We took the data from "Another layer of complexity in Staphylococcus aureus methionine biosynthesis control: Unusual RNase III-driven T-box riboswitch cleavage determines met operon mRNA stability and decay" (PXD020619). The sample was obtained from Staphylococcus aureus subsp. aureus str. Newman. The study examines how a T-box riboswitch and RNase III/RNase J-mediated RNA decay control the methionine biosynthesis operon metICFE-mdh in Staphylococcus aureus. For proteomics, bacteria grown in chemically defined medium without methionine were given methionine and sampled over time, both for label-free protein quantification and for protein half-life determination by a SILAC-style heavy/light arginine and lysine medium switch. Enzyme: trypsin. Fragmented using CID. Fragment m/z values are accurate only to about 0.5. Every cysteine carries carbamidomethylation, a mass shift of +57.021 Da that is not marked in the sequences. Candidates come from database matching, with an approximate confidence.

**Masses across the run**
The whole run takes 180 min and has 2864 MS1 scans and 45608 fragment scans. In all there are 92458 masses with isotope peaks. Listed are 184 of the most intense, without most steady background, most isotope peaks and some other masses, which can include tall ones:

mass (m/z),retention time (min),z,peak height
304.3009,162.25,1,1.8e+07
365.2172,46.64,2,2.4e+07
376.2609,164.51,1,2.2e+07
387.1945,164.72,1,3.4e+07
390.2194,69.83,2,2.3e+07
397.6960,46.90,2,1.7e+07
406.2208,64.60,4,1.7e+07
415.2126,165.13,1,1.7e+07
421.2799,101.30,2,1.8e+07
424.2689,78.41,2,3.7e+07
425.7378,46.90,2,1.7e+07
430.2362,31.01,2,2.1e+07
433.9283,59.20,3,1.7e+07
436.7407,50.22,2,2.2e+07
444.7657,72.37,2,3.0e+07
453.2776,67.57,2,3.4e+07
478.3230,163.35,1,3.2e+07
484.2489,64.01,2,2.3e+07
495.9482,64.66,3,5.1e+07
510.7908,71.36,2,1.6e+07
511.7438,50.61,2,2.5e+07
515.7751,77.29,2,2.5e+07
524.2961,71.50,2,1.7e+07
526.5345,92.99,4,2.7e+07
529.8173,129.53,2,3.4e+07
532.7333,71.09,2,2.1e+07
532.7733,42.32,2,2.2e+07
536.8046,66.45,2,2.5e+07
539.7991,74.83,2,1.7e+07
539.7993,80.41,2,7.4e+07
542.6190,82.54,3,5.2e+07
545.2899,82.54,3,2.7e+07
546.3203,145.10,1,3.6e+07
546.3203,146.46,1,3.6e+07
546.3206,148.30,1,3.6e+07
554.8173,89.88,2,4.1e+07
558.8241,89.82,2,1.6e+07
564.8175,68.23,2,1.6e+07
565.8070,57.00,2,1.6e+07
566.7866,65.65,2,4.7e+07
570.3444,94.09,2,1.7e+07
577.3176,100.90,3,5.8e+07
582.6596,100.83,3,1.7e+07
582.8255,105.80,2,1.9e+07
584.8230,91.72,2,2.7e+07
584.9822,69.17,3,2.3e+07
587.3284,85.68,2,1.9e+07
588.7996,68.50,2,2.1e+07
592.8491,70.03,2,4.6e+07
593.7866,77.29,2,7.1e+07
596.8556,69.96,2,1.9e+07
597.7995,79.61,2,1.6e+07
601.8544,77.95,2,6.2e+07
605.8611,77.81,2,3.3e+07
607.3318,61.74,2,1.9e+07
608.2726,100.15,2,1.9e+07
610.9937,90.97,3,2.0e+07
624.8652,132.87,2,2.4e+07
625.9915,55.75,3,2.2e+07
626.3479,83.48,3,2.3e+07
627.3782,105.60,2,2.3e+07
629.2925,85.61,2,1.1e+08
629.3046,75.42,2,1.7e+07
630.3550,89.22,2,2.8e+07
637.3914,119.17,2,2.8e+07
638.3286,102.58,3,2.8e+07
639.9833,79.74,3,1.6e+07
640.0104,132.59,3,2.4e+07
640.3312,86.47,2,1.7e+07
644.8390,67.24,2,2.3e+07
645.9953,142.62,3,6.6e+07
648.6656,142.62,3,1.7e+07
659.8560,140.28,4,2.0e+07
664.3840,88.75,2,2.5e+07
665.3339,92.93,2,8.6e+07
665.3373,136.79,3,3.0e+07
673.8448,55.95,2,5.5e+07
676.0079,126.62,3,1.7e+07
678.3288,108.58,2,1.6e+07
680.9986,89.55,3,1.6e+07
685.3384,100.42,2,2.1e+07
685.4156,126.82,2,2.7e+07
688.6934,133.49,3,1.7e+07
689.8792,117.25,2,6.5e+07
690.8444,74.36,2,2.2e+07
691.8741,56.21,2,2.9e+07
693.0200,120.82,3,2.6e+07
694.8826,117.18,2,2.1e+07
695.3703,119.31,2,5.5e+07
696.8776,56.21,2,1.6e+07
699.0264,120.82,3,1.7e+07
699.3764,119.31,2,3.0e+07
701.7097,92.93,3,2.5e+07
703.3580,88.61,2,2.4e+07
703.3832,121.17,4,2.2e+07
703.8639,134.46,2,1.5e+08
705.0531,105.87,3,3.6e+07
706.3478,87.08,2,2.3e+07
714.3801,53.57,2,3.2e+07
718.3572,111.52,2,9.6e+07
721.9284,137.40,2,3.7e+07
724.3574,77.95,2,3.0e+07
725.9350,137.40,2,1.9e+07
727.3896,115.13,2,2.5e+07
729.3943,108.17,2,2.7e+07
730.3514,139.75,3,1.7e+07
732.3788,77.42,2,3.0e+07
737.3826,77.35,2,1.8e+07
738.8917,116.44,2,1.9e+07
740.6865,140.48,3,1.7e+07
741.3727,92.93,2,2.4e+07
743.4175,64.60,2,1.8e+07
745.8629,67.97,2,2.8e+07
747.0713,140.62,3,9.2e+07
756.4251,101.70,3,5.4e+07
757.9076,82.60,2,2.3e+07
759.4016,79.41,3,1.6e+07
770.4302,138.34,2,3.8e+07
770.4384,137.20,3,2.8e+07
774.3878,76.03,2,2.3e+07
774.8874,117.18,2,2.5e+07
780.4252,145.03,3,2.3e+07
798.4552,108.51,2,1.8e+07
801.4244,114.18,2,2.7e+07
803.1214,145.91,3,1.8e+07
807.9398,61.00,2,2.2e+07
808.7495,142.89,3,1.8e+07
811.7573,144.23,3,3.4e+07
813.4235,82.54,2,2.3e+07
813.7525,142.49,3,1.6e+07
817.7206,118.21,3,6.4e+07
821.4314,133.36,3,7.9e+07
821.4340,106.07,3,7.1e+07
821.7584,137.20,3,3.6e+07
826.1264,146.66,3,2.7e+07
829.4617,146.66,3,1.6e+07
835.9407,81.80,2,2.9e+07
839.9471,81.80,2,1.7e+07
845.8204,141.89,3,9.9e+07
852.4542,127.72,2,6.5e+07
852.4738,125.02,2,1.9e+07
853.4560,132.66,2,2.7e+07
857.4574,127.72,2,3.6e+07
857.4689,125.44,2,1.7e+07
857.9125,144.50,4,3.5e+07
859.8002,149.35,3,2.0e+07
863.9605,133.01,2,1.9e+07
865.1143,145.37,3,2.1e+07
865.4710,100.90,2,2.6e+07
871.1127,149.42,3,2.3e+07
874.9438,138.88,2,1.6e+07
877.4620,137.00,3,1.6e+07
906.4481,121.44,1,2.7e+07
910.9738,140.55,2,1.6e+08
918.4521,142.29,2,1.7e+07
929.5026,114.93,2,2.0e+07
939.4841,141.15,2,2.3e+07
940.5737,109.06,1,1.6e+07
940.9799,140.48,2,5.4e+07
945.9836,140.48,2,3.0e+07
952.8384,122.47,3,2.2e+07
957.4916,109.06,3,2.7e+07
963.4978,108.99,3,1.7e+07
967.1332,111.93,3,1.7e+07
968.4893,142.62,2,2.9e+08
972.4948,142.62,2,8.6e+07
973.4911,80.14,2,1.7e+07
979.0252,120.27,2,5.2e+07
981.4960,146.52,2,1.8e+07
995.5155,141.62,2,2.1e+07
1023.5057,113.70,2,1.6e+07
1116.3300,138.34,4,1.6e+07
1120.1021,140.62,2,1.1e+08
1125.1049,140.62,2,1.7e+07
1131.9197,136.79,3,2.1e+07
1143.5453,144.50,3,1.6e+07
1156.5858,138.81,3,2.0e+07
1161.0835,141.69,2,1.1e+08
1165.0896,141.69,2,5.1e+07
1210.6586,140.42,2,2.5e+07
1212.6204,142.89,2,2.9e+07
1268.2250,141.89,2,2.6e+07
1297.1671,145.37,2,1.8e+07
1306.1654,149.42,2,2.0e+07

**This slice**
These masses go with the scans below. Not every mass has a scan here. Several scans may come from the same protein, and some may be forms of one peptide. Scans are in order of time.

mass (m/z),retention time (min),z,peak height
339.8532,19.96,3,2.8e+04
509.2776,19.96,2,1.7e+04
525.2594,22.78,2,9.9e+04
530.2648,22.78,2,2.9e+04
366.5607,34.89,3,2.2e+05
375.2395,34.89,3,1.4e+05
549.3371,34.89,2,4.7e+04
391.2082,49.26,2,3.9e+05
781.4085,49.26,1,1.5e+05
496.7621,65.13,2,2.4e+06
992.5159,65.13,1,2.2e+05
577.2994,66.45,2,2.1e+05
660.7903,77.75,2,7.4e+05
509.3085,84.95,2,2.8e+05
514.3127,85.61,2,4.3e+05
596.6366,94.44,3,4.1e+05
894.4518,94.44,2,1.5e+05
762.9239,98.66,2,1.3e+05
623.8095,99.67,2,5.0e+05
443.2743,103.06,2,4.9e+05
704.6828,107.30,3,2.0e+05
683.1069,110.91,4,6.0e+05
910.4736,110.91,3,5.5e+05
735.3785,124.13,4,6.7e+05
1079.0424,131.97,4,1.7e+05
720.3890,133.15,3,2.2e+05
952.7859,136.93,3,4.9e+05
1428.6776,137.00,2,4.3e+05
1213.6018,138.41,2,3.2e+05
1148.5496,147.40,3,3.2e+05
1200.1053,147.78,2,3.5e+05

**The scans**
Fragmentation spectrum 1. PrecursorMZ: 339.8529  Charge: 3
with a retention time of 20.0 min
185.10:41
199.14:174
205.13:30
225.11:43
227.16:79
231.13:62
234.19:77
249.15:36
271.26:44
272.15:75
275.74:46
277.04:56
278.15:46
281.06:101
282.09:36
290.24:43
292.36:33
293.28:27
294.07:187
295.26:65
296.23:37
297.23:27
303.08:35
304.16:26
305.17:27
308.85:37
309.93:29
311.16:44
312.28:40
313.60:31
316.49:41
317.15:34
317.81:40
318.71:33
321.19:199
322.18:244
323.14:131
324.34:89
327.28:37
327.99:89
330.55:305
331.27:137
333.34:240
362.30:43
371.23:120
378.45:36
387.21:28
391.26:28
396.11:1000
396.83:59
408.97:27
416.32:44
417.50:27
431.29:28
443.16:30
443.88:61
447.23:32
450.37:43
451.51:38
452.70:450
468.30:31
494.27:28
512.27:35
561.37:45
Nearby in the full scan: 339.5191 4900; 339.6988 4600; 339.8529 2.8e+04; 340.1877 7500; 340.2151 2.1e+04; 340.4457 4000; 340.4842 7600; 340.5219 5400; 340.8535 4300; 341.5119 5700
Sequences that fit:
1. IIGEHPK[Label:13C(6)15N(2)]ES | fairly confident, 90%
From: UDP-N-acetylenolpyruvoylglucosamine reductase (murB, A6QF47)
Ions assigned: 199.14 (a2+); 227.16 (b2+); 371.23 (y3+); 396.11 (y7++); 452.70 (y8++); 468.30 (y4+)

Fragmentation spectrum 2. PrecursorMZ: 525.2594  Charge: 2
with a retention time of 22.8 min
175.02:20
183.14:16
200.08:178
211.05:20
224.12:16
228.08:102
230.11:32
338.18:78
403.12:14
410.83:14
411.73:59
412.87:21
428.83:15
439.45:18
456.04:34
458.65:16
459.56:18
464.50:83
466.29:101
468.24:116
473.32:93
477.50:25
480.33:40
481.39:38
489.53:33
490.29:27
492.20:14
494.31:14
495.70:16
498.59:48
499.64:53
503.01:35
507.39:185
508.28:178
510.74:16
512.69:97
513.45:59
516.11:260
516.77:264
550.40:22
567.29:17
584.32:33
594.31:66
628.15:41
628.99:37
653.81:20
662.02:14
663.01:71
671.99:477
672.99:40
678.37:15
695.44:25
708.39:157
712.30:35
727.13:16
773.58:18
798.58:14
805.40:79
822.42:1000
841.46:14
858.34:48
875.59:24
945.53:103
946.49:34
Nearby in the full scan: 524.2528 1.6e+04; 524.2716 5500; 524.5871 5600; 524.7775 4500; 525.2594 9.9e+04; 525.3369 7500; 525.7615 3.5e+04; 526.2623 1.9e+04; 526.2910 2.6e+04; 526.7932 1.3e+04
Sequences that fit:
1. NINNQQYR | confident, 99%
From: Redoxin faimily protein NrdH (nrdH, A0A0H3KC34)
Ions assigned: 200.08 (a2+); 228.08 (b2+); 338.18 (y2+); 411.73 (y6++); 466.29 (y3+); 468.24 (y7++); 516.11 (prec-H2O++); 584.32 (b5+); 594.31 (y4+); 695.44 (b6-NH3+); 708.39 (y5+); 712.30 (b6+); 805.40 (y6-NH3+); 822.42 (y6+); 858.34 (b7-NH3+)

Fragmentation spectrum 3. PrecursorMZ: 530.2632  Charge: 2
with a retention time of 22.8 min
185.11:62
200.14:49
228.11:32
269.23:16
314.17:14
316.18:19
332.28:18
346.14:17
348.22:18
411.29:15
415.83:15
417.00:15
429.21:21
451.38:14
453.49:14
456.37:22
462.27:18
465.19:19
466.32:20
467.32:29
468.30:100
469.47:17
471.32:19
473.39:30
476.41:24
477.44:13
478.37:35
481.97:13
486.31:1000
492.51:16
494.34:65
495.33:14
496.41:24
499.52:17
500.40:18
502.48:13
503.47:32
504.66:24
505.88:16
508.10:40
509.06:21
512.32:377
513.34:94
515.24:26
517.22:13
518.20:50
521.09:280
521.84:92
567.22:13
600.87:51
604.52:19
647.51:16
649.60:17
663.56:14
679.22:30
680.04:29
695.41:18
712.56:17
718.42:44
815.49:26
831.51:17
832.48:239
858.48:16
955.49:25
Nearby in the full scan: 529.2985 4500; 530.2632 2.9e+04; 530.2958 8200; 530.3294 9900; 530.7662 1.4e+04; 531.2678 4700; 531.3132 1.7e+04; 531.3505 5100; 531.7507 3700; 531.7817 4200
Compared with scan 2, this peptide measures about 10.01 Da heavier. The peaks in common include that scan's b2+. Moved by the same mass, divided by the ion's charge: that scan's y3+ to 476.41, y5+ to 718.42, y6+ to 832.48, y7++ to 473.39.
Sequences that fit:
1. NINNQQYR[Label:13C(6)15N(4)] | confident, 99%
From: Redoxin faimily protein NrdH (nrdH, A0A0H3KC34)
Ions assigned: 185.11 (y1+); 200.14 (a2+); 228.11 (b2+); 456.37 (b4+); 473.39 (y7++); 476.41 (y3+); 521.09 (prec-H2O++); 718.42 (y5+); 815.49 (y6-NH3+); 832.48 (y6+)

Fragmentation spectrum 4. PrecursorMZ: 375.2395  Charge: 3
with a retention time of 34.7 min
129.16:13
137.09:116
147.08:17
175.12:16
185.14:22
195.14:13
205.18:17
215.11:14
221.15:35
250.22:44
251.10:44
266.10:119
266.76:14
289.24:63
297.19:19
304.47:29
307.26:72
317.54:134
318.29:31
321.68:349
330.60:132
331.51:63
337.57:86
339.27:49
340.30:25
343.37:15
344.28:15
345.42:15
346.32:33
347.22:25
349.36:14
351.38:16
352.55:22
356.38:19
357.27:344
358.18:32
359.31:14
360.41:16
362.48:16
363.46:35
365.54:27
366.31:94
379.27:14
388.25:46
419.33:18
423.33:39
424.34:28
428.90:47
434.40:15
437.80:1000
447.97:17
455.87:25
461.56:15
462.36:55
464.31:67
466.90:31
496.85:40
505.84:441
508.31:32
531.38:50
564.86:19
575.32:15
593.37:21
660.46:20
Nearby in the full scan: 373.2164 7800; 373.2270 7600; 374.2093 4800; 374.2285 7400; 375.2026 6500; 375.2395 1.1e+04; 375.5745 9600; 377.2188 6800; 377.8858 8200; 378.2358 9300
Sequences that fit:
1. IK[Label:13C(6)15N(2)]VDEPLK[Label:13C(6)15N(2)]R[Label:13C(6)15N(4)] | confident, 99%
From: UDP-N-acetylenolpyruvoylglucosamine reductase (murB, A6QF47)
Ions assigned: 185.14 (y1+); 250.22 (b2+); 266.10 (y4++); 330.60 (y5++); 337.57 (y8+++ or b6-NH3++); 388.25 (y6++); 437.80 (y7++); 464.31 (b4+); 505.84 (y8++); 531.38 (y4+); 593.37 (b5+)

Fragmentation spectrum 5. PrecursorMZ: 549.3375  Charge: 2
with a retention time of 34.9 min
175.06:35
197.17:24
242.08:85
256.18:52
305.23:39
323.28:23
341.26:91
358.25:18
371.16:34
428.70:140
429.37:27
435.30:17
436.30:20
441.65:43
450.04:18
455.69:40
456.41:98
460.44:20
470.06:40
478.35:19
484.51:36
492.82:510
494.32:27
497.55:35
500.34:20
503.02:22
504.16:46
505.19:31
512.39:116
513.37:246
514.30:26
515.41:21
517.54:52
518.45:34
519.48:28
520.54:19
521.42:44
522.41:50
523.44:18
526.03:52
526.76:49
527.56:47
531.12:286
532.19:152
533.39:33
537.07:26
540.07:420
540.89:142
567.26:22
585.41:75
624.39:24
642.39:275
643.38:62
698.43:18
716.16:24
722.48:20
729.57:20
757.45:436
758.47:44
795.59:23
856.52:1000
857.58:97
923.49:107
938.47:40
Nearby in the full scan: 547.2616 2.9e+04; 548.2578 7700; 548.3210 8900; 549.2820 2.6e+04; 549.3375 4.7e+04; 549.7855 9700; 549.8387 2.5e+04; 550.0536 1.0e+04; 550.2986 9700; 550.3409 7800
Sequences that fit:
1. IKVDEPLKR | confident, 99%
From: UDP-N-acetylenolpyruvoylglucosamine reductase (murB, A6QF47)
Ions assigned: 175.06 (y1+); 242.08 (b2+); 323.28 (b3-H2O+); 341.26 (b3+); 428.70 (y7++); 456.41 (b4+); 492.82 (y8++); 513.37 (y4+); 514.30 (y4+ iso1); 540.07 (prec-H2O++); 567.26 (b5-H2O+); 585.41 (b5+); 624.39 (y5-H2O+); 642.39 (y5+); 643.38 (y5+ iso1); 757.45 (y6+); 758.47 (y6+ iso1); 795.59 (b7+); 856.52 (y7+); 857.58 (y7+ iso1); 923.49 (b8+)

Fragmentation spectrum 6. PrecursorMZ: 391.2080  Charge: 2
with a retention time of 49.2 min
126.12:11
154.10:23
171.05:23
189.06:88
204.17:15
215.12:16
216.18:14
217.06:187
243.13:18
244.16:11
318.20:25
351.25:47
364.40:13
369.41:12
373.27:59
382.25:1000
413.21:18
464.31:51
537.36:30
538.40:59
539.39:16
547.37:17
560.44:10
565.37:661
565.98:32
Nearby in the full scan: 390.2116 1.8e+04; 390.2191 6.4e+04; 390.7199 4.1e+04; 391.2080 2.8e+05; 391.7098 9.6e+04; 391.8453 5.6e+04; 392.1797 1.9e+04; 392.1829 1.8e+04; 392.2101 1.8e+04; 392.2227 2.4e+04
Sequences that fit:
1. SETIFGK | confident, 99%
From: Hit-family protein involved in cell-cycle regulation (NWMN_1729, A0A0H3K8Y9)
Ions assigned: 189.06 (a2+); 204.17 (y2+); 217.06 (b2+); 318.20 (b3+); 351.25 (y3+); 382.25 (prec-H2O++); 464.31 (y4+); 565.37 (y5+)

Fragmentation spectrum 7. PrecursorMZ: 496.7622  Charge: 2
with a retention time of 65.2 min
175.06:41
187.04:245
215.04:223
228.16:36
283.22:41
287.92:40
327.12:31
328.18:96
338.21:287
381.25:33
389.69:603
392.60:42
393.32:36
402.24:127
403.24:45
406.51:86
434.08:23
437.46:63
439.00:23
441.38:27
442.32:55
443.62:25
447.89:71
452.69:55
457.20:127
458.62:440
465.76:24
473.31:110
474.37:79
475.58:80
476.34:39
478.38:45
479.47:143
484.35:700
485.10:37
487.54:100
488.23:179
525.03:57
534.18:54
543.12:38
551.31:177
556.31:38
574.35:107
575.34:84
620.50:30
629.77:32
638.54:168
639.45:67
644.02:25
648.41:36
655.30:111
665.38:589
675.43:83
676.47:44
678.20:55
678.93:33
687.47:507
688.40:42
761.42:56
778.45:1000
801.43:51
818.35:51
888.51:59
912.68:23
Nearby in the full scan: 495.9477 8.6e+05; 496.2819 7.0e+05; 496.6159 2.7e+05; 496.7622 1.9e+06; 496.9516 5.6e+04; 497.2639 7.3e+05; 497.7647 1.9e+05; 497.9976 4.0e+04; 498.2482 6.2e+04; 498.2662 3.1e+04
Sequences that fit:
1. DVLNNVYR | confident, 99%
From: UPF0297 protein NWMN_1518 (NWMN_1518, A6QHF8)
Ions assigned: 175.06 (y1+); 187.04 (a2+); 215.04 (b2+); 328.18 (b3+); 338.21 (y2+); 389.69 (y6++); 442.32 (b4+); 487.54 (prec-H2O++); 551.31 (y4+); 556.31 (b5+); 648.41 (y5-NH3+); 655.30 (b6+); 665.38 (y5+); 761.42 (y6-NH3+); 778.45 (y6+); 801.43 (b7-NH3+); 818.35 (b7+)

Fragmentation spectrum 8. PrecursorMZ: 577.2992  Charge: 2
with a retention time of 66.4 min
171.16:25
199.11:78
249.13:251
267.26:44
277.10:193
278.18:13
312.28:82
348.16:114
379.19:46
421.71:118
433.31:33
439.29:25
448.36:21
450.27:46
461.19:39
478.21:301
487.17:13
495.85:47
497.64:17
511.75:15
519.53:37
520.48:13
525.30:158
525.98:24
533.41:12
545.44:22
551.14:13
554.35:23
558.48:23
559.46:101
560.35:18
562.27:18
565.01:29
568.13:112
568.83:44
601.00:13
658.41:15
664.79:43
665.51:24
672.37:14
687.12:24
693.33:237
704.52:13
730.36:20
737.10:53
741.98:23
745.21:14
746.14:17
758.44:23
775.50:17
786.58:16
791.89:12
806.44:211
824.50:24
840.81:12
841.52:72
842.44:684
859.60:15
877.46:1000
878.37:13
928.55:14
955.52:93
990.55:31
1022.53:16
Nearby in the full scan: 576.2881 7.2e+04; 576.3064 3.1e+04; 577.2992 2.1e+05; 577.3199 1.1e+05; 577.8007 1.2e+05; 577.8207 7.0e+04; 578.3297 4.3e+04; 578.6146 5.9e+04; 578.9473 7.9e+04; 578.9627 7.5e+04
Sequences that fit:
1. YLALNEATMK | confident, 99%
From: NAD kinase (nadK, A6QFL7)
Ions assigned: 249.13 (a2+); 277.10 (b2+); 348.16 (b3+); 379.19 (y3+); 439.29 (y8++); 450.27 (y4+); 461.19 (b4+); 495.85 (y9++); 568.13 (prec-H2O++); 693.33 (y6+); 758.44 (b7-NH3+); 806.44 (y7+); 877.46 (y8+); 878.37 (y8+ iso1)

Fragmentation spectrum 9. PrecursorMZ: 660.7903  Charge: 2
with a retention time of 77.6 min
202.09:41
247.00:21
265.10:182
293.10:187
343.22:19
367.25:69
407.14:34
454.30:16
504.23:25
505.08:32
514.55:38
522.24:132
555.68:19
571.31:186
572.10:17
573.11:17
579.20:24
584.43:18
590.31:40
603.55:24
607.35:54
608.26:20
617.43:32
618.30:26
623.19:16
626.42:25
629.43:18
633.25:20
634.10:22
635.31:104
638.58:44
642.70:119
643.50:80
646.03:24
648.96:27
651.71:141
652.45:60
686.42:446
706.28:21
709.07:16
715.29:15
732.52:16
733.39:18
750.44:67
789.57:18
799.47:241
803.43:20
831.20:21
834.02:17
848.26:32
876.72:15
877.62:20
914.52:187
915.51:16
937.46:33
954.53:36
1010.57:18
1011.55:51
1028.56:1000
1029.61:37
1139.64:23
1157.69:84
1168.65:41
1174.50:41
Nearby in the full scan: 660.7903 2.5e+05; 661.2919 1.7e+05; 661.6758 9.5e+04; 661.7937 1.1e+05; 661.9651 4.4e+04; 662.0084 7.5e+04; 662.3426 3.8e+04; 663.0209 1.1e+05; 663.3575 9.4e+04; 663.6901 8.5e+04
Sequences that fit:
1. YENDIDGFGYK | confident, 99%
From: Hit-family protein involved in cell-cycle regulation (NWMN_1729, A0A0H3K8Y9)
Ions assigned: 265.10 (a2+); 293.10 (b2+); 367.25 (y3+); 407.14 (b3+); 504.23 (b4-H2O+); 522.24 (b4+); 571.31 (y5+); 607.35 (a5+); 617.43 (b5-H2O+); 635.31 (b5+); 651.71 (prec-H2O++); 686.42 (y6+); 733.39 (b6-NH3+); 750.44 (b6+); 799.47 (y7+); 914.52 (y8+); 915.51 (y8+ iso1); 937.46 (b8-NH3+); 954.53 (b8+); 1010.57 (y9-H2O+); 1028.56 (y9+); 1029.61 (y9+ iso1); 1139.64 (y10-H2O+); 1157.69 (y10+); 1174.50 (b10+)

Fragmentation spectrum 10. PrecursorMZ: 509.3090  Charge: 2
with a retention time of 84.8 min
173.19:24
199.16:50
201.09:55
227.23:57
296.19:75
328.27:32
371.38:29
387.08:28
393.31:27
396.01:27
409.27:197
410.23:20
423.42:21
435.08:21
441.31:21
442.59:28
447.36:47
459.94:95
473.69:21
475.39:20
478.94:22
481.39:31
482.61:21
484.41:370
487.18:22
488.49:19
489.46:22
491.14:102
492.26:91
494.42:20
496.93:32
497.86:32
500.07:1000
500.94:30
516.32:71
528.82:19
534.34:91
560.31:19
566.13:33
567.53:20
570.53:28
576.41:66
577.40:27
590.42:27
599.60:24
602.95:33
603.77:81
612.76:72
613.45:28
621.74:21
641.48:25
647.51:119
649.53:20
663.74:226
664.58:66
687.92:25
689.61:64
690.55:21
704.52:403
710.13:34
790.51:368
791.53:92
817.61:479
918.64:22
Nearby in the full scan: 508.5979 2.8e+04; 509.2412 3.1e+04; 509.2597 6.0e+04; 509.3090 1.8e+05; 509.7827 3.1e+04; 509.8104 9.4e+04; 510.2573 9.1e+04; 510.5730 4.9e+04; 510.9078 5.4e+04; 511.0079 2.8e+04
Sequences that fit:
1. VTLGYPLVR | confident, 99%
From: Orotate phosphoribosyltransferase (pyrE, P65916)
Ions assigned: 173.19 (a2+); 296.19 (b3-H2O+); 371.38 (b4+); 409.27 (y7++); 459.94 (y8++); 484.41 (y4+); 500.07 (prec-H2O++); 516.32 (b5-H2O+); 534.34 (b5+); 613.45 (b6-H2O+); 647.51 (y5+); 704.52 (y6+); 817.61 (y7+); 918.64 (y8+)

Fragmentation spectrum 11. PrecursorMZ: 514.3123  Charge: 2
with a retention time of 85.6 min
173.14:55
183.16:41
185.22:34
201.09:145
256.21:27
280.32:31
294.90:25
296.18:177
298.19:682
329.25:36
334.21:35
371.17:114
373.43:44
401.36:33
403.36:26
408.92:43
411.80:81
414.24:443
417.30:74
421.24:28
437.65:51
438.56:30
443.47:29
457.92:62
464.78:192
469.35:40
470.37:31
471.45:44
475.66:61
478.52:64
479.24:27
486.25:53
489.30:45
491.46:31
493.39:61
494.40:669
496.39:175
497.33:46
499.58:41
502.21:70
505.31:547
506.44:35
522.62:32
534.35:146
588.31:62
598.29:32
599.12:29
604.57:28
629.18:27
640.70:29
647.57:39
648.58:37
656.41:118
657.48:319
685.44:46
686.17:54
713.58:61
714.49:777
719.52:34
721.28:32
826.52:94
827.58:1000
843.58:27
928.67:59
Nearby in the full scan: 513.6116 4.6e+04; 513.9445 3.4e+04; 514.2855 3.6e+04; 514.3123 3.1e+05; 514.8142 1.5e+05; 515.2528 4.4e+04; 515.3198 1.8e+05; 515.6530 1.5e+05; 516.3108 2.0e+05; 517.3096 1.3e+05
Compared with scan 10, this peptide measures about 10.01 Da heavier. The peaks in common include that scan's b4+ and b5+. Moved by the same mass, divided by the ion's charge: that scan's y4+ to 494.40, y5+ to 657.48, y6+ to 714.49, y7+ to 827.58, y7++ to 414.24.
Sequences that fit:
1. VTLGYPLVR[Label:13C(6)15N(4)] | confident, 99%
From: Orotate phosphoribosyltransferase (pyrE, P65916)
Ions assigned: 173.14 (a2+); 183.16 (b2-H2O+); 185.22 (y1+); 201.09 (b2+); 296.18 (b3-H2O+); 371.17 (b4+); 414.24 (y7++); 464.78 (y8++); 494.40 (y4+); 505.31 (prec-H2O++); 534.35 (b5+); 657.48 (y5+); 714.49 (y6+); 826.52 (b8-NH3+); 827.58 (y7+); 843.58 (b8+); 928.67 (y8+)

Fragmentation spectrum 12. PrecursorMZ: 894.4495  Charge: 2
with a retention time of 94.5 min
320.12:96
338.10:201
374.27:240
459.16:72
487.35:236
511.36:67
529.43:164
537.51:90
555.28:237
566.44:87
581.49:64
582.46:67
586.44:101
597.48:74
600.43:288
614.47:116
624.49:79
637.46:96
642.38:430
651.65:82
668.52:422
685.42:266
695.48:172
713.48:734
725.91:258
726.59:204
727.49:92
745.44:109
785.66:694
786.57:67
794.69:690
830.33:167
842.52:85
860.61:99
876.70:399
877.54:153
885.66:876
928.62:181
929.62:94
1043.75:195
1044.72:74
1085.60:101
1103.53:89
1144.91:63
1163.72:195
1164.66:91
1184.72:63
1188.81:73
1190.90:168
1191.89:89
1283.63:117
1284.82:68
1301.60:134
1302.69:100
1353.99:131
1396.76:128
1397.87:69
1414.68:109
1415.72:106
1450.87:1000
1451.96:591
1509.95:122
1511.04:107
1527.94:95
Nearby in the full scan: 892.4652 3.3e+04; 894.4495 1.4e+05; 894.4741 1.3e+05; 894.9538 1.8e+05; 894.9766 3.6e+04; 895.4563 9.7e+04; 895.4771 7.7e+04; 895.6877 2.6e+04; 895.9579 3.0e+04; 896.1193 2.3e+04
Sequences that fit:
1. EAHPYFDQDVVIIGGK | confident, 99%
From: Pyridine nucleotide-disulphide oxidoreductase (NWMN_1388, A0A0H3K8L5)
Ions assigned: 320.12 (b3-H2O+); 338.10 (b3+); 374.27 (y4+); 487.35 (y5+); 586.44 (y6+); 668.52 (y7-NH3+ or y12-H2O++); 685.42 (y7+); 725.91 (y13++); 745.44 (b6+); 785.66 (y14-H2O++); 794.69 (y14++); 842.52 (b7-H2O+); 860.61 (b7+); 885.66 (prec-H2O++); 928.62 (y9+); 929.62 (y9+ iso1); 1043.75 (y10+); 1044.72 (y10+ iso1); 1085.60 (b9-H2O+); 1103.53 (b9+); 1184.72 (b10-H2O+); 1190.90 (y11+); 1191.89 (y11+ iso1); 1283.63 (b11-H2O+); 1284.82 (b11-H2O+ iso1); 1301.60 (b11+); 1302.69 (b11+ iso1); 1353.99 (y12+); 1396.76 (b12-H2O+); 1397.87 (b12-H2O+ iso1); 1414.68 (b12+); 1415.72 (b12+ iso1); 1450.87 (y13+); 1451.96 (y13+ iso1); 1527.94 (b13+)

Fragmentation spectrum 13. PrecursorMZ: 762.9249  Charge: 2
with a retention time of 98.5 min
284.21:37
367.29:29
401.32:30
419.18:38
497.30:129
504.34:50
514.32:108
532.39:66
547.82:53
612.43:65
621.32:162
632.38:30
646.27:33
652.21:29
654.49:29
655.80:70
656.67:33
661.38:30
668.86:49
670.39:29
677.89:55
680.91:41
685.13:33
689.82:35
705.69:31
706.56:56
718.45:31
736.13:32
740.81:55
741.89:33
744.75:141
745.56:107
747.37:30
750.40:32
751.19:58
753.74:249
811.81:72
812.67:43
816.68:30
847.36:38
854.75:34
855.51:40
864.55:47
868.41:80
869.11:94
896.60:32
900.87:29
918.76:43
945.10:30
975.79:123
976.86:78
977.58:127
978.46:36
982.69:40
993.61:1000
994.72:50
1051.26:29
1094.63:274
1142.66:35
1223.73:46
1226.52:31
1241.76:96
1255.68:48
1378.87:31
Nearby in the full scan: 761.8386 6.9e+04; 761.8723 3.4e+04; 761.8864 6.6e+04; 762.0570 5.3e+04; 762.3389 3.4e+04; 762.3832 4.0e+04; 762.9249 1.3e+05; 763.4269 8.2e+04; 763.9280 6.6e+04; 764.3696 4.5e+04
Sequences that fit:
1. LGIFTPELEQLHK | confident, 99%
From: Glucokinase (glk, A0A0H3K8S3)
Ions assigned: 497.30 (y8++); 504.34 (a5+); 514.32 (b5-H2O+); 532.39 (b5+); 547.82 (y9++); 621.32 (y10++); 654.49 (y5+); 677.89 (y11++); 706.56 (y12++); 750.40 (y6-NH3+); 753.74 (prec-H2O++); 896.60 (y7+); 982.69 (b9-H2O+); 993.61 (y8+); 994.72 (y8+ iso1); 1094.63 (y9+); 1241.76 (y10+ or b11+); 1378.87 (b12+)

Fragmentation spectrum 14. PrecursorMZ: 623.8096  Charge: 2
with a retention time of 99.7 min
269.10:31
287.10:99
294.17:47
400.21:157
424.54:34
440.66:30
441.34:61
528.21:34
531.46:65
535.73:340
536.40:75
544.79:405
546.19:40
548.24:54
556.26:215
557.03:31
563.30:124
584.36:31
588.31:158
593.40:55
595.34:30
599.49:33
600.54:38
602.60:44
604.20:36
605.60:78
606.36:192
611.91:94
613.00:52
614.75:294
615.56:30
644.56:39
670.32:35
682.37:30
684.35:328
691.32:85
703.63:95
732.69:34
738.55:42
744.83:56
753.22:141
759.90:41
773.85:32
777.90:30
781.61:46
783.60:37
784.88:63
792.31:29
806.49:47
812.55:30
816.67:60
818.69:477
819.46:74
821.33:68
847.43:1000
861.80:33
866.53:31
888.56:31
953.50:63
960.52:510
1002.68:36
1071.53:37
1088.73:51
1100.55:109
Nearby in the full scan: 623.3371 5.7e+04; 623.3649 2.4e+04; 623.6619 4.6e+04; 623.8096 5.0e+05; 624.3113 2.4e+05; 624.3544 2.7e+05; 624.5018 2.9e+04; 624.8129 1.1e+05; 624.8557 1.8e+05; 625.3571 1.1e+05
Sequences that fit:
1. ASQLYQDFFK | confident, 99%
From: Riboflavin biosynthesis protein RibD (ribD, A0A0H3K8V2)
Ions assigned: 269.10 (b3-H2O+); 287.10 (b3+); 294.17 (y2+); 400.21 (b4+); 441.34 (y3+); 544.79 (y8++); 546.19 (b5-NH3+); 556.26 (y4+); 563.30 (b5+); 588.31 (y9++); 614.75 (prec-H2O++); 684.35 (y5+); 691.32 (b6+); 806.49 (b7+); 847.43 (y6+); 953.50 (b8+); 960.52 (y7+); 1071.53 (y8-NH3+); 1100.55 (b9+)

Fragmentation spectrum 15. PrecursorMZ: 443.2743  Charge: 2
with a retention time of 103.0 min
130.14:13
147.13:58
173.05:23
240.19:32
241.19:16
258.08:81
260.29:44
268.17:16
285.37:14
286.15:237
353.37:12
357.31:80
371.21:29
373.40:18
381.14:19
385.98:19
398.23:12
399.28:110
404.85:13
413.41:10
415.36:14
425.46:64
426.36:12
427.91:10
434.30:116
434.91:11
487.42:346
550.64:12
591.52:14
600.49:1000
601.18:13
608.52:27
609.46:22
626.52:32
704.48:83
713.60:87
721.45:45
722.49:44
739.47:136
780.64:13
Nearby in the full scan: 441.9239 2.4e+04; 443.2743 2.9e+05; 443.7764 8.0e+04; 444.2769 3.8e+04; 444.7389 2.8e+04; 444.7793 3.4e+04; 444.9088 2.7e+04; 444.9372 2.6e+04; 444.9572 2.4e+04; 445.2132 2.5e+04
Sequences that fit:
1. DGLINLIK | tentative, 50%
2. DGLINIIK | tentative, 50%
These differ only by I and L, which have the same mass.
From: Orotate phosphoribosyltransferase (pyrE, P65916)
Ions assigned under the best match: 147.13 (y1+); 173.05 (b2+); 258.08 (a3+); 260.29 (y2+); 286.15 (b3+); 357.31 (y6++); 371.21 (a4+); 373.40 (y3+); 399.28 (b4+); 434.30 (prec-H2O++); 487.42 (y4+); 600.49 (y5+); 608.52 (b6-H2O+); 626.52 (b6+); 713.60 (y6+); 721.45 (b7-H2O+); 739.47 (b7+)

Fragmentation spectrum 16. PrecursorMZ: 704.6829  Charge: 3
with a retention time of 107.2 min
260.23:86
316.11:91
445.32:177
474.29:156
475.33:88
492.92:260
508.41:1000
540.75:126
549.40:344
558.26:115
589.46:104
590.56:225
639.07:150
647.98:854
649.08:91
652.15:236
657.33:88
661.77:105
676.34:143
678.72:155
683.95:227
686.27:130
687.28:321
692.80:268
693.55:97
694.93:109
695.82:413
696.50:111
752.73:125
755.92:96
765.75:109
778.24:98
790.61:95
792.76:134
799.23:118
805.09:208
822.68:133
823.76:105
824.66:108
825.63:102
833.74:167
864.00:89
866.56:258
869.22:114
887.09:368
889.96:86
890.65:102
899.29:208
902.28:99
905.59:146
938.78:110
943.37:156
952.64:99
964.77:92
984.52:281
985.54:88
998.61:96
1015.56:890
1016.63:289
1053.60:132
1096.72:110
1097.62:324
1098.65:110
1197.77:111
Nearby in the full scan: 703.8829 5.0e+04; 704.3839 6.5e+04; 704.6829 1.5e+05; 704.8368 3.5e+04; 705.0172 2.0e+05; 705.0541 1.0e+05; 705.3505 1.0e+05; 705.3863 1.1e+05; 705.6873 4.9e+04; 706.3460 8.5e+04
Sequences that fit: unknown

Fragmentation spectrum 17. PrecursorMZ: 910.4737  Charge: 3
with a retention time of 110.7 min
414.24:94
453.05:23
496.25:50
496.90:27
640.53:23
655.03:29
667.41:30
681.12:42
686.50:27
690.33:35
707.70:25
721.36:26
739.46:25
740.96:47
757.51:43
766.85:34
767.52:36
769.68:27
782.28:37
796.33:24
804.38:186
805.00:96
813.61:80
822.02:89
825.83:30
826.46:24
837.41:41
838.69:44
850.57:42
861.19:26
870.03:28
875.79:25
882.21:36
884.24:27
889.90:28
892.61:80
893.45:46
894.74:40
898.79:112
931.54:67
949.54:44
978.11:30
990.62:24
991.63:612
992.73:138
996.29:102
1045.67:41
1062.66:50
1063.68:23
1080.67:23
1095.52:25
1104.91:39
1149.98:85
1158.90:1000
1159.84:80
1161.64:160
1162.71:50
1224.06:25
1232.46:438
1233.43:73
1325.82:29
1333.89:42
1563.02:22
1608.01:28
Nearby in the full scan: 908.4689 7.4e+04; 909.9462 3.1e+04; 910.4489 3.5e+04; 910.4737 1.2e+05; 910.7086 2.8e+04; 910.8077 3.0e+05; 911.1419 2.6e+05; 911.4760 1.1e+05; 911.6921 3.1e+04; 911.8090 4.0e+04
Sequences that fit:
1. EHFPEVEVISGTATAGIPHAAFIAEK[Label:13C(6)15N(2)] | confident, 99%
From: Orotate phosphoribosyltransferase (pyrE, P65916)
Ions assigned: 414.24 (b3+); 667.41 (y13++); 686.50 (y6+); 721.36 (b6-H2O+); 757.51 (y7+); 804.38 (b16-H2O++); 813.61 (b16++); 822.02 (y24+++); 870.03 (b17++); 882.21 (y18++); 931.54 (y19++); 949.54 (b8-H2O+); 991.63 (y9+); 992.73 (y9+ iso1); 996.29 (y20++); 1045.67 (y21++); 1062.66 (b9-H2O+); 1063.68 (b9-H2O+ iso1); 1080.67 (b9+); 1149.98 (y23-H2O++ or y23-NH3++); 1158.90 (y23++); 1161.64 (y11+); 1162.71 (y11+ iso1); 1232.46 (y24++); 1325.82 (b12+); 1333.89 (y13+); 1563.02 (y16+)

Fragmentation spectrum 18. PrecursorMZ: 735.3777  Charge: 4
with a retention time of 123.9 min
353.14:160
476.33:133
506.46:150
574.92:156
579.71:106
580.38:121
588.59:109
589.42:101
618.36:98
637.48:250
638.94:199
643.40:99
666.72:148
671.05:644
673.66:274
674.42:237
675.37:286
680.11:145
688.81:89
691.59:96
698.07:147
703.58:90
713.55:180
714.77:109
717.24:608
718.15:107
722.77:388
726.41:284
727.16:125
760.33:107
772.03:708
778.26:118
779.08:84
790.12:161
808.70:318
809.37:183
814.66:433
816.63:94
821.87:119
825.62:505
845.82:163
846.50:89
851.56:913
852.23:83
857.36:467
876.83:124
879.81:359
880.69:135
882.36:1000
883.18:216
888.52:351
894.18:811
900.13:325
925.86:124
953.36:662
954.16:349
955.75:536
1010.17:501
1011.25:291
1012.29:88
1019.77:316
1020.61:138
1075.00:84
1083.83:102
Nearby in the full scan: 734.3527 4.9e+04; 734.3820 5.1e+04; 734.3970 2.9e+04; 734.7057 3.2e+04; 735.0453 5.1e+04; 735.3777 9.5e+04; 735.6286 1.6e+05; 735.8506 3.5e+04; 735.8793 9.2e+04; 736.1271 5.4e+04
Sequences that fit:
1. QIQQQFQQFLATHFPEHQLLAEEK | confident, 99%
From: Inositol monophosphatase family protein (NWMN_2212, A0A0H3KA34)
Ions assigned: 353.14 (b3-NH3+); 476.33 (y4+); 671.05 (y11++); 722.77 (y18+++ or b12-H2O++); 772.03 (y19+++); 790.12 (y13++); 814.66 (y20+++); 825.62 (y14++); 857.36 (y21+++); 882.36 (y15++); 888.52 (b22+++); 900.13 (y22+++); 955.75 (y16++); 1019.77 (y17++); 1083.83 (y18++)

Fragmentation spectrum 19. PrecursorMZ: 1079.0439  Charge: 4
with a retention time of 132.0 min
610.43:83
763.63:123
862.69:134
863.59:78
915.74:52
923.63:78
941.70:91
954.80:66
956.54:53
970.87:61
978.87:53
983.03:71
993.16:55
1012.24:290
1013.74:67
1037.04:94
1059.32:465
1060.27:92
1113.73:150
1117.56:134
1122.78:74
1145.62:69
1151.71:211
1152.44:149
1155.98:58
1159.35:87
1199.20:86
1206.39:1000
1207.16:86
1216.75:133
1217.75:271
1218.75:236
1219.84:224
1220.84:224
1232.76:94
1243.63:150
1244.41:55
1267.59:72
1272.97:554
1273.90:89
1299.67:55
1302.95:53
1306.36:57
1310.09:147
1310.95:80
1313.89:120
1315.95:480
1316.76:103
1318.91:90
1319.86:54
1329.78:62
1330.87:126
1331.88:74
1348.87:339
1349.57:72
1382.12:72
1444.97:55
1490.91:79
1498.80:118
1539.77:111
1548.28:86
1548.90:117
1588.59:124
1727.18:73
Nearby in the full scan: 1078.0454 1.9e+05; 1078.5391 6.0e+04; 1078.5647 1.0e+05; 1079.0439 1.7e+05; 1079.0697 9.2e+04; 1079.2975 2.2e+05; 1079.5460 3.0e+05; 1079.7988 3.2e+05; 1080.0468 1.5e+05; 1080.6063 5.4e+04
Sequences that fit:
1. GNVVESIYNYPTHQTFFSSSDK[Label:13C(6)15N(2)]LSIGDVPFIVEESK[Label:13C(6)15N(2)]PR[Label:13C(6)15N(4)] | tentative, 55%
From: Pyridine nucleotide-disulphide oxidoreductase (NWMN_1388, A0A0H3K8L5), if the peptide is right
Ions assigned: 763.63 (y6+); 862.69 (y7+ or b8+); 970.87 (y17++); 993.16 (y26+++); 1059.32 (y28+++); 1113.73 (y29+++ or b30+++); 1151.71 (y30+++ or b31+++); 1243.63 (y32+++); 1299.67 (b35+++); 1318.91 (y11+); 1490.91 (y13+); 1539.77 (y27++)

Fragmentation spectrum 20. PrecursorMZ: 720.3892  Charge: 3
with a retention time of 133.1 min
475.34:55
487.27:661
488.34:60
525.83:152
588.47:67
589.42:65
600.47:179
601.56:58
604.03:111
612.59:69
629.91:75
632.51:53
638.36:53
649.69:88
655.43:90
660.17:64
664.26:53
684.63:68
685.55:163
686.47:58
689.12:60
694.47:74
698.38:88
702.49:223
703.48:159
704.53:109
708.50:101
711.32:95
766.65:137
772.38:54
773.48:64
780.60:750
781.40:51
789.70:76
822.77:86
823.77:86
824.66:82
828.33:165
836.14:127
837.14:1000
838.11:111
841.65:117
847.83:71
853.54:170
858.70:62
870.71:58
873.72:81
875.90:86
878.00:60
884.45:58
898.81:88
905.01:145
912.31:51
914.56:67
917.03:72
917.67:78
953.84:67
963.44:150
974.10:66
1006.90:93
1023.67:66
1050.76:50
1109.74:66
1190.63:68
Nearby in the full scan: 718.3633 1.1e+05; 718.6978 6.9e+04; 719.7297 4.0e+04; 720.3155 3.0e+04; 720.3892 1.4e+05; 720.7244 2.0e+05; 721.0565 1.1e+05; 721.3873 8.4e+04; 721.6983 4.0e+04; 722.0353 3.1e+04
Sequences that fit:
1. MINKDIYQALQQLIPNEK | fairly confident, 90%
From: UDP-N-acetylenolpyruvoylglucosamine reductase (murB, A6QF47)
Ions assigned: 487.27 (y4+); 488.34 (y4+ iso1); 600.47 (y5+); 601.56 (y5+ iso1); 660.17 (b11++); 698.38 (b6-NH3+); 780.60 (b13++); 837.14 (y14++ or b14++); 841.65 (y7+); 1190.63 (b10+)

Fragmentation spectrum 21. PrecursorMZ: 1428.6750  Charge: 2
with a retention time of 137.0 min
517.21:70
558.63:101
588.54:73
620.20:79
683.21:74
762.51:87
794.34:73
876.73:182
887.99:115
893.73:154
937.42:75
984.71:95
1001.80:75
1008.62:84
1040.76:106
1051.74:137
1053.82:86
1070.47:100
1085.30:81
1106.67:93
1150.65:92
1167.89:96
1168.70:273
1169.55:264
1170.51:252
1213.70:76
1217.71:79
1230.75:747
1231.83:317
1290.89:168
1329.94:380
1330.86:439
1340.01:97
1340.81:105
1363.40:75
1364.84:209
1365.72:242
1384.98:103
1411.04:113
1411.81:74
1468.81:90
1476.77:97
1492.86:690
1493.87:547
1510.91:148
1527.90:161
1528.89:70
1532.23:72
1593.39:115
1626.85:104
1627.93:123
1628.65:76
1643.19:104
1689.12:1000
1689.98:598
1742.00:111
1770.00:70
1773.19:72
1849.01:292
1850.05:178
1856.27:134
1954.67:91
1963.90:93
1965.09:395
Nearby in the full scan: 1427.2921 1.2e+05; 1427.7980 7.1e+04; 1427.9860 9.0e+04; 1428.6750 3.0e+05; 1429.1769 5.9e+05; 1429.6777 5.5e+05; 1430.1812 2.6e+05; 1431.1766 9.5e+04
Sequences that fit:
1. EIFEQFVDCPVYVDNDANIAALGEK | confident, 99%
From: Glucokinase (glk, A0A0H3K8S3)
Ions assigned: 588.54 (y6+); 794.34 (b6+); 876.73 (b7-NH3+); 893.73 (b7+); 984.71 (y10-NH3+); 1001.80 (y10+); 1008.62 (b8+); 1150.65 (b9-H2O+); 1168.70 (b9+); 1213.70 (y12-NH3+); 1230.75 (y12+); 1231.83 (y12+ iso1); 1329.94 (y13+); 1364.84 (b11+); 1492.86 (y14+); 1493.87 (y14+ iso1); 1510.91 (b12-NH3+); 1527.90 (b12+); 1528.89 (b12+ iso1); 1626.85 (b13+); 1627.93 (b13+ iso1); 1689.12 (y16+); 1689.98 (y16+ iso1); 1742.00 (b14+); 1849.01 (y17+); 1850.05 (y17+ iso1); 1856.27 (b15+); 1963.90 (y18+)

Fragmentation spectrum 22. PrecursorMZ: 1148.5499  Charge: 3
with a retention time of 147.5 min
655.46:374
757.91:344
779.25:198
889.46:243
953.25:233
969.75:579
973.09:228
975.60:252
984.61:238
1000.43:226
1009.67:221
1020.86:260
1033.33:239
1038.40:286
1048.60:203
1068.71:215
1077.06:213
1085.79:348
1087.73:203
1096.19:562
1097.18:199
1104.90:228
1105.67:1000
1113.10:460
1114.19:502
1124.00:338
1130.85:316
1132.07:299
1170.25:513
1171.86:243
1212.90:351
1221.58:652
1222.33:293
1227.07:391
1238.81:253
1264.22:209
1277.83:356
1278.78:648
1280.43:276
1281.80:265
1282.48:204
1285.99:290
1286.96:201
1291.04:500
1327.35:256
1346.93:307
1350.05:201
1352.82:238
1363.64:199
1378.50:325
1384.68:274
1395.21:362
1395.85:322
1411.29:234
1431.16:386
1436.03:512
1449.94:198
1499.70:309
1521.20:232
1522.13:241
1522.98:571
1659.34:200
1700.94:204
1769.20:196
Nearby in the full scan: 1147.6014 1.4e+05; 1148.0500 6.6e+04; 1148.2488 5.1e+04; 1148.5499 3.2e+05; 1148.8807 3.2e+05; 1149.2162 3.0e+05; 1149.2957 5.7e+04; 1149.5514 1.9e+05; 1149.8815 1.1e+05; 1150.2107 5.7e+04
Sequences that fit:
1. ADDTFSNIQLPFYTLSDYNELIEVAENEGK[Label:13C(6)15N(2)] | fairly confident, 90%
From: Orotate phosphoribosyltransferase (pyrE, P65916)
Ions assigned: 655.46 (y6+); 1105.67 (b10+); 1170.25 (y20++); 1227.07 (y21++); 1238.81 (y11+); 1291.04 (y22++); 1352.82 (y12+); 1395.21 (b24++); 1431.16 (b25++); 1521.20 (y26++)

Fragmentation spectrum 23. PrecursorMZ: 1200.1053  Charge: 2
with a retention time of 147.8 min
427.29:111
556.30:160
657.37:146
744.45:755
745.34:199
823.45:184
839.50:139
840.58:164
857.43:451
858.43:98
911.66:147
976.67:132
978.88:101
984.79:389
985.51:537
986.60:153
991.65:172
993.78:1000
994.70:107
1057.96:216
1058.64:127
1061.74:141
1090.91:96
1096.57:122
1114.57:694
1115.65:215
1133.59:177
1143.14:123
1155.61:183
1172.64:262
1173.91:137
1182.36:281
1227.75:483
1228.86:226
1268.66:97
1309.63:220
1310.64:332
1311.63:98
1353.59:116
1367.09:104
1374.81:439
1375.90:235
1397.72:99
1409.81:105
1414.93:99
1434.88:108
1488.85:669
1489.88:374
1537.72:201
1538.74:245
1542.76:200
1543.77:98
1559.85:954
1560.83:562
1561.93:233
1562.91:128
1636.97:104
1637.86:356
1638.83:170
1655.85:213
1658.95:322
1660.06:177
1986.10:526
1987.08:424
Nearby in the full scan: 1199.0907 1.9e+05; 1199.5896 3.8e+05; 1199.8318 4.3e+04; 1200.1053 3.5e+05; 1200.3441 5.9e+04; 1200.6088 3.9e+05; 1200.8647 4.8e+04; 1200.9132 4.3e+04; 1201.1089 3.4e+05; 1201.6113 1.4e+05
Sequences that fit:
1. NGLEPTEVANFLEQLSTEIER[Label:13C(6)15N(4)] | confident, 99%
From: Uncharacterized protein (NWMN_1102, A0A0H3KFX5)
Ions assigned: 427.29 (y3+); 556.30 (y4+); 657.37 (y5+); 744.45 (y6+); 745.34 (y6+ iso1); 823.45 (b8-NH3+); 839.50 (y7-H2O+); 840.58 (b8+); 857.43 (y7+); 858.43 (y7+ iso1); 911.66 (b9+); 985.51 (y8+); 986.60 (y8+ iso1); 993.78 (y17++); 1096.57 (y9-H2O+); 1114.57 (y9+); 1115.65 (y9+ iso1); 1143.14 (y20++); 1155.61 (b11-NH3+); 1172.64 (b11+); 1227.75 (y10+); 1228.86 (y10+ iso1); 1268.66 (b12-NH3+); 1374.81 (y11+); 1375.90 (y11+ iso1); 1397.72 (b13-NH3+); 1488.85 (y12+); 1489.88 (y12+ iso1); 1542.76 (b14+); 1543.77 (b14+ iso1); 1559.85 (y13+); 1560.83 (y13+ iso1); 1637.86 (b15-H2O+); 1655.85 (b15+); 1658.95 (y14+); 1660.06 (y14+ iso1); 1986.10 (y17+); 1987.08 (y17+ iso1)

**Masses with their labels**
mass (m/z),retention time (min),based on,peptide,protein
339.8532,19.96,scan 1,IIGEHPK[Label:13C(6)15N(2)]ES,murB
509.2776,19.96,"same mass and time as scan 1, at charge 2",IIGEHPK[Label:13C(6)15N(2)]ES,murB
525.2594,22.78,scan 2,NINNQQYR,nrdH
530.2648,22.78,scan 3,NINNQQYR[Label:13C(6)15N(4)],nrdH
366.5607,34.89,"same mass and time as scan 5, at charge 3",IKVDEPLKR,murB
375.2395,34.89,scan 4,IK[Label:13C(6)15N(2)]VDEPLK[Label:13C(6)15N(2)]R[Label:13C(6)15N(4)],murB
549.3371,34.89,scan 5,IKVDEPLKR,murB
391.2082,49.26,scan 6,SETIFGK,Hit-family protein involved in cell-cycle regulation (A0A0H3K8Y9)
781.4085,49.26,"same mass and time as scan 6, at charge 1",SETIFGK,Hit-family protein involved in cell-cycle regulation (A0A0H3K8Y9)
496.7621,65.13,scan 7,DVLNNVYR,NWMN_1518
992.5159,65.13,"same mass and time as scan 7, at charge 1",DVLNNVYR,NWMN_1518
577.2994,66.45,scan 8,YLALNEATMK,nadK
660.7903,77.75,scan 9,YENDIDGFGYK,Hit-family protein involved in cell-cycle regulation (A0A0H3K8Y9)
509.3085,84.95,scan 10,VTLGYPLVR,pyrE
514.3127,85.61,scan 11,VTLGYPLVR[Label:13C(6)15N(4)],pyrE
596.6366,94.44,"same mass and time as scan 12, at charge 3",EAHPYFDQDVVIIGGK,Pyridine nucleotide-disulphide oxidoreductase (A0A0H3K8L5)
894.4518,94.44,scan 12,EAHPYFDQDVVIIGGK,Pyridine nucleotide-disulphide oxidoreductase (A0A0H3K8L5)
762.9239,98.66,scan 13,LGIFTPELEQLHK,glk
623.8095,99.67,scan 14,ASQLYQDFFK,ribD
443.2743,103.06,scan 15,DGLINLIK (I or L uncertain),pyrE
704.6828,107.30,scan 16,unlabelled,-
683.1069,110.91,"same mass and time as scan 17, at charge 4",EHFPEVEVISGTATAGIPHAAFIAEK[Label:13C(6)15N(2)],pyrE
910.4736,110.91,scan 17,EHFPEVEVISGTATAGIPHAAFIAEK[Label:13C(6)15N(2)],pyrE
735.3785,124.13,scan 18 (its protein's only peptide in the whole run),QIQQQFQQFLATHFPEHQLLAEEK,Inositol monophosphatase family protein (A0A0H3KA34) (rests on one peptide)
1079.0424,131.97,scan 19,GNVVESIYNYPTHQTFFSSSDK[Label:13C(6)15N(2)]LSIGDVPFIVEESK[Label:13C(6)15N(2)]PR[Label:13C(6)15N(4)] (uncertain),"Pyridine nucleotide-disulphide oxidoreductase (A0A0H3K8L5), if the peptide is right"
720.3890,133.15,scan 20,MINKDIYQALQQLIPNEK,murB
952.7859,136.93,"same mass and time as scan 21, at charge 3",EIFEQFVDCPVYVDNDANIAALGEK,glk
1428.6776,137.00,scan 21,EIFEQFVDCPVYVDNDANIAALGEK,glk
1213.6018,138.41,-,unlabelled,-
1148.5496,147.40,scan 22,ADDTFSNIQLPFYTLSDYNELIEVAENEGK[Label:13C(6)15N(2)],pyrE
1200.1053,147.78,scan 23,NGLEPTEVANFLEQLSTEIER[Label:13C(6)15N(4)],Uncharacterized protein (A0A0H3KFX5)

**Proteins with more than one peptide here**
- Scans 1, 4, 5 and 20: 3 peptides of UDP-N-acetylenolpyruvoylglucosamine reductase (murB, A6QF47). These scans cover residues 1-27 and 299-307 of its 307 residues.
- Scans 6 and 9: 2 peptides of Hit-family protein involved in cell-cycle regulation (NWMN_1729, A0A0H3K8Y9). These scans cover residues 2-8 and 106-116 of its 140 residues.
- Scans 10, 11, 15, 17 and 22: 4 peptides of Orotate phosphoribosyltransferase (pyrE, P65916). These scans cover residues 39-47, 52-85 and 157-186 of its 203 residues.
- Scans 13 and 21: 2 peptides of Glucokinase (glk, A0A0H3K8S3). These scans cover residues 17-29 and 100-124 of its 328 residues.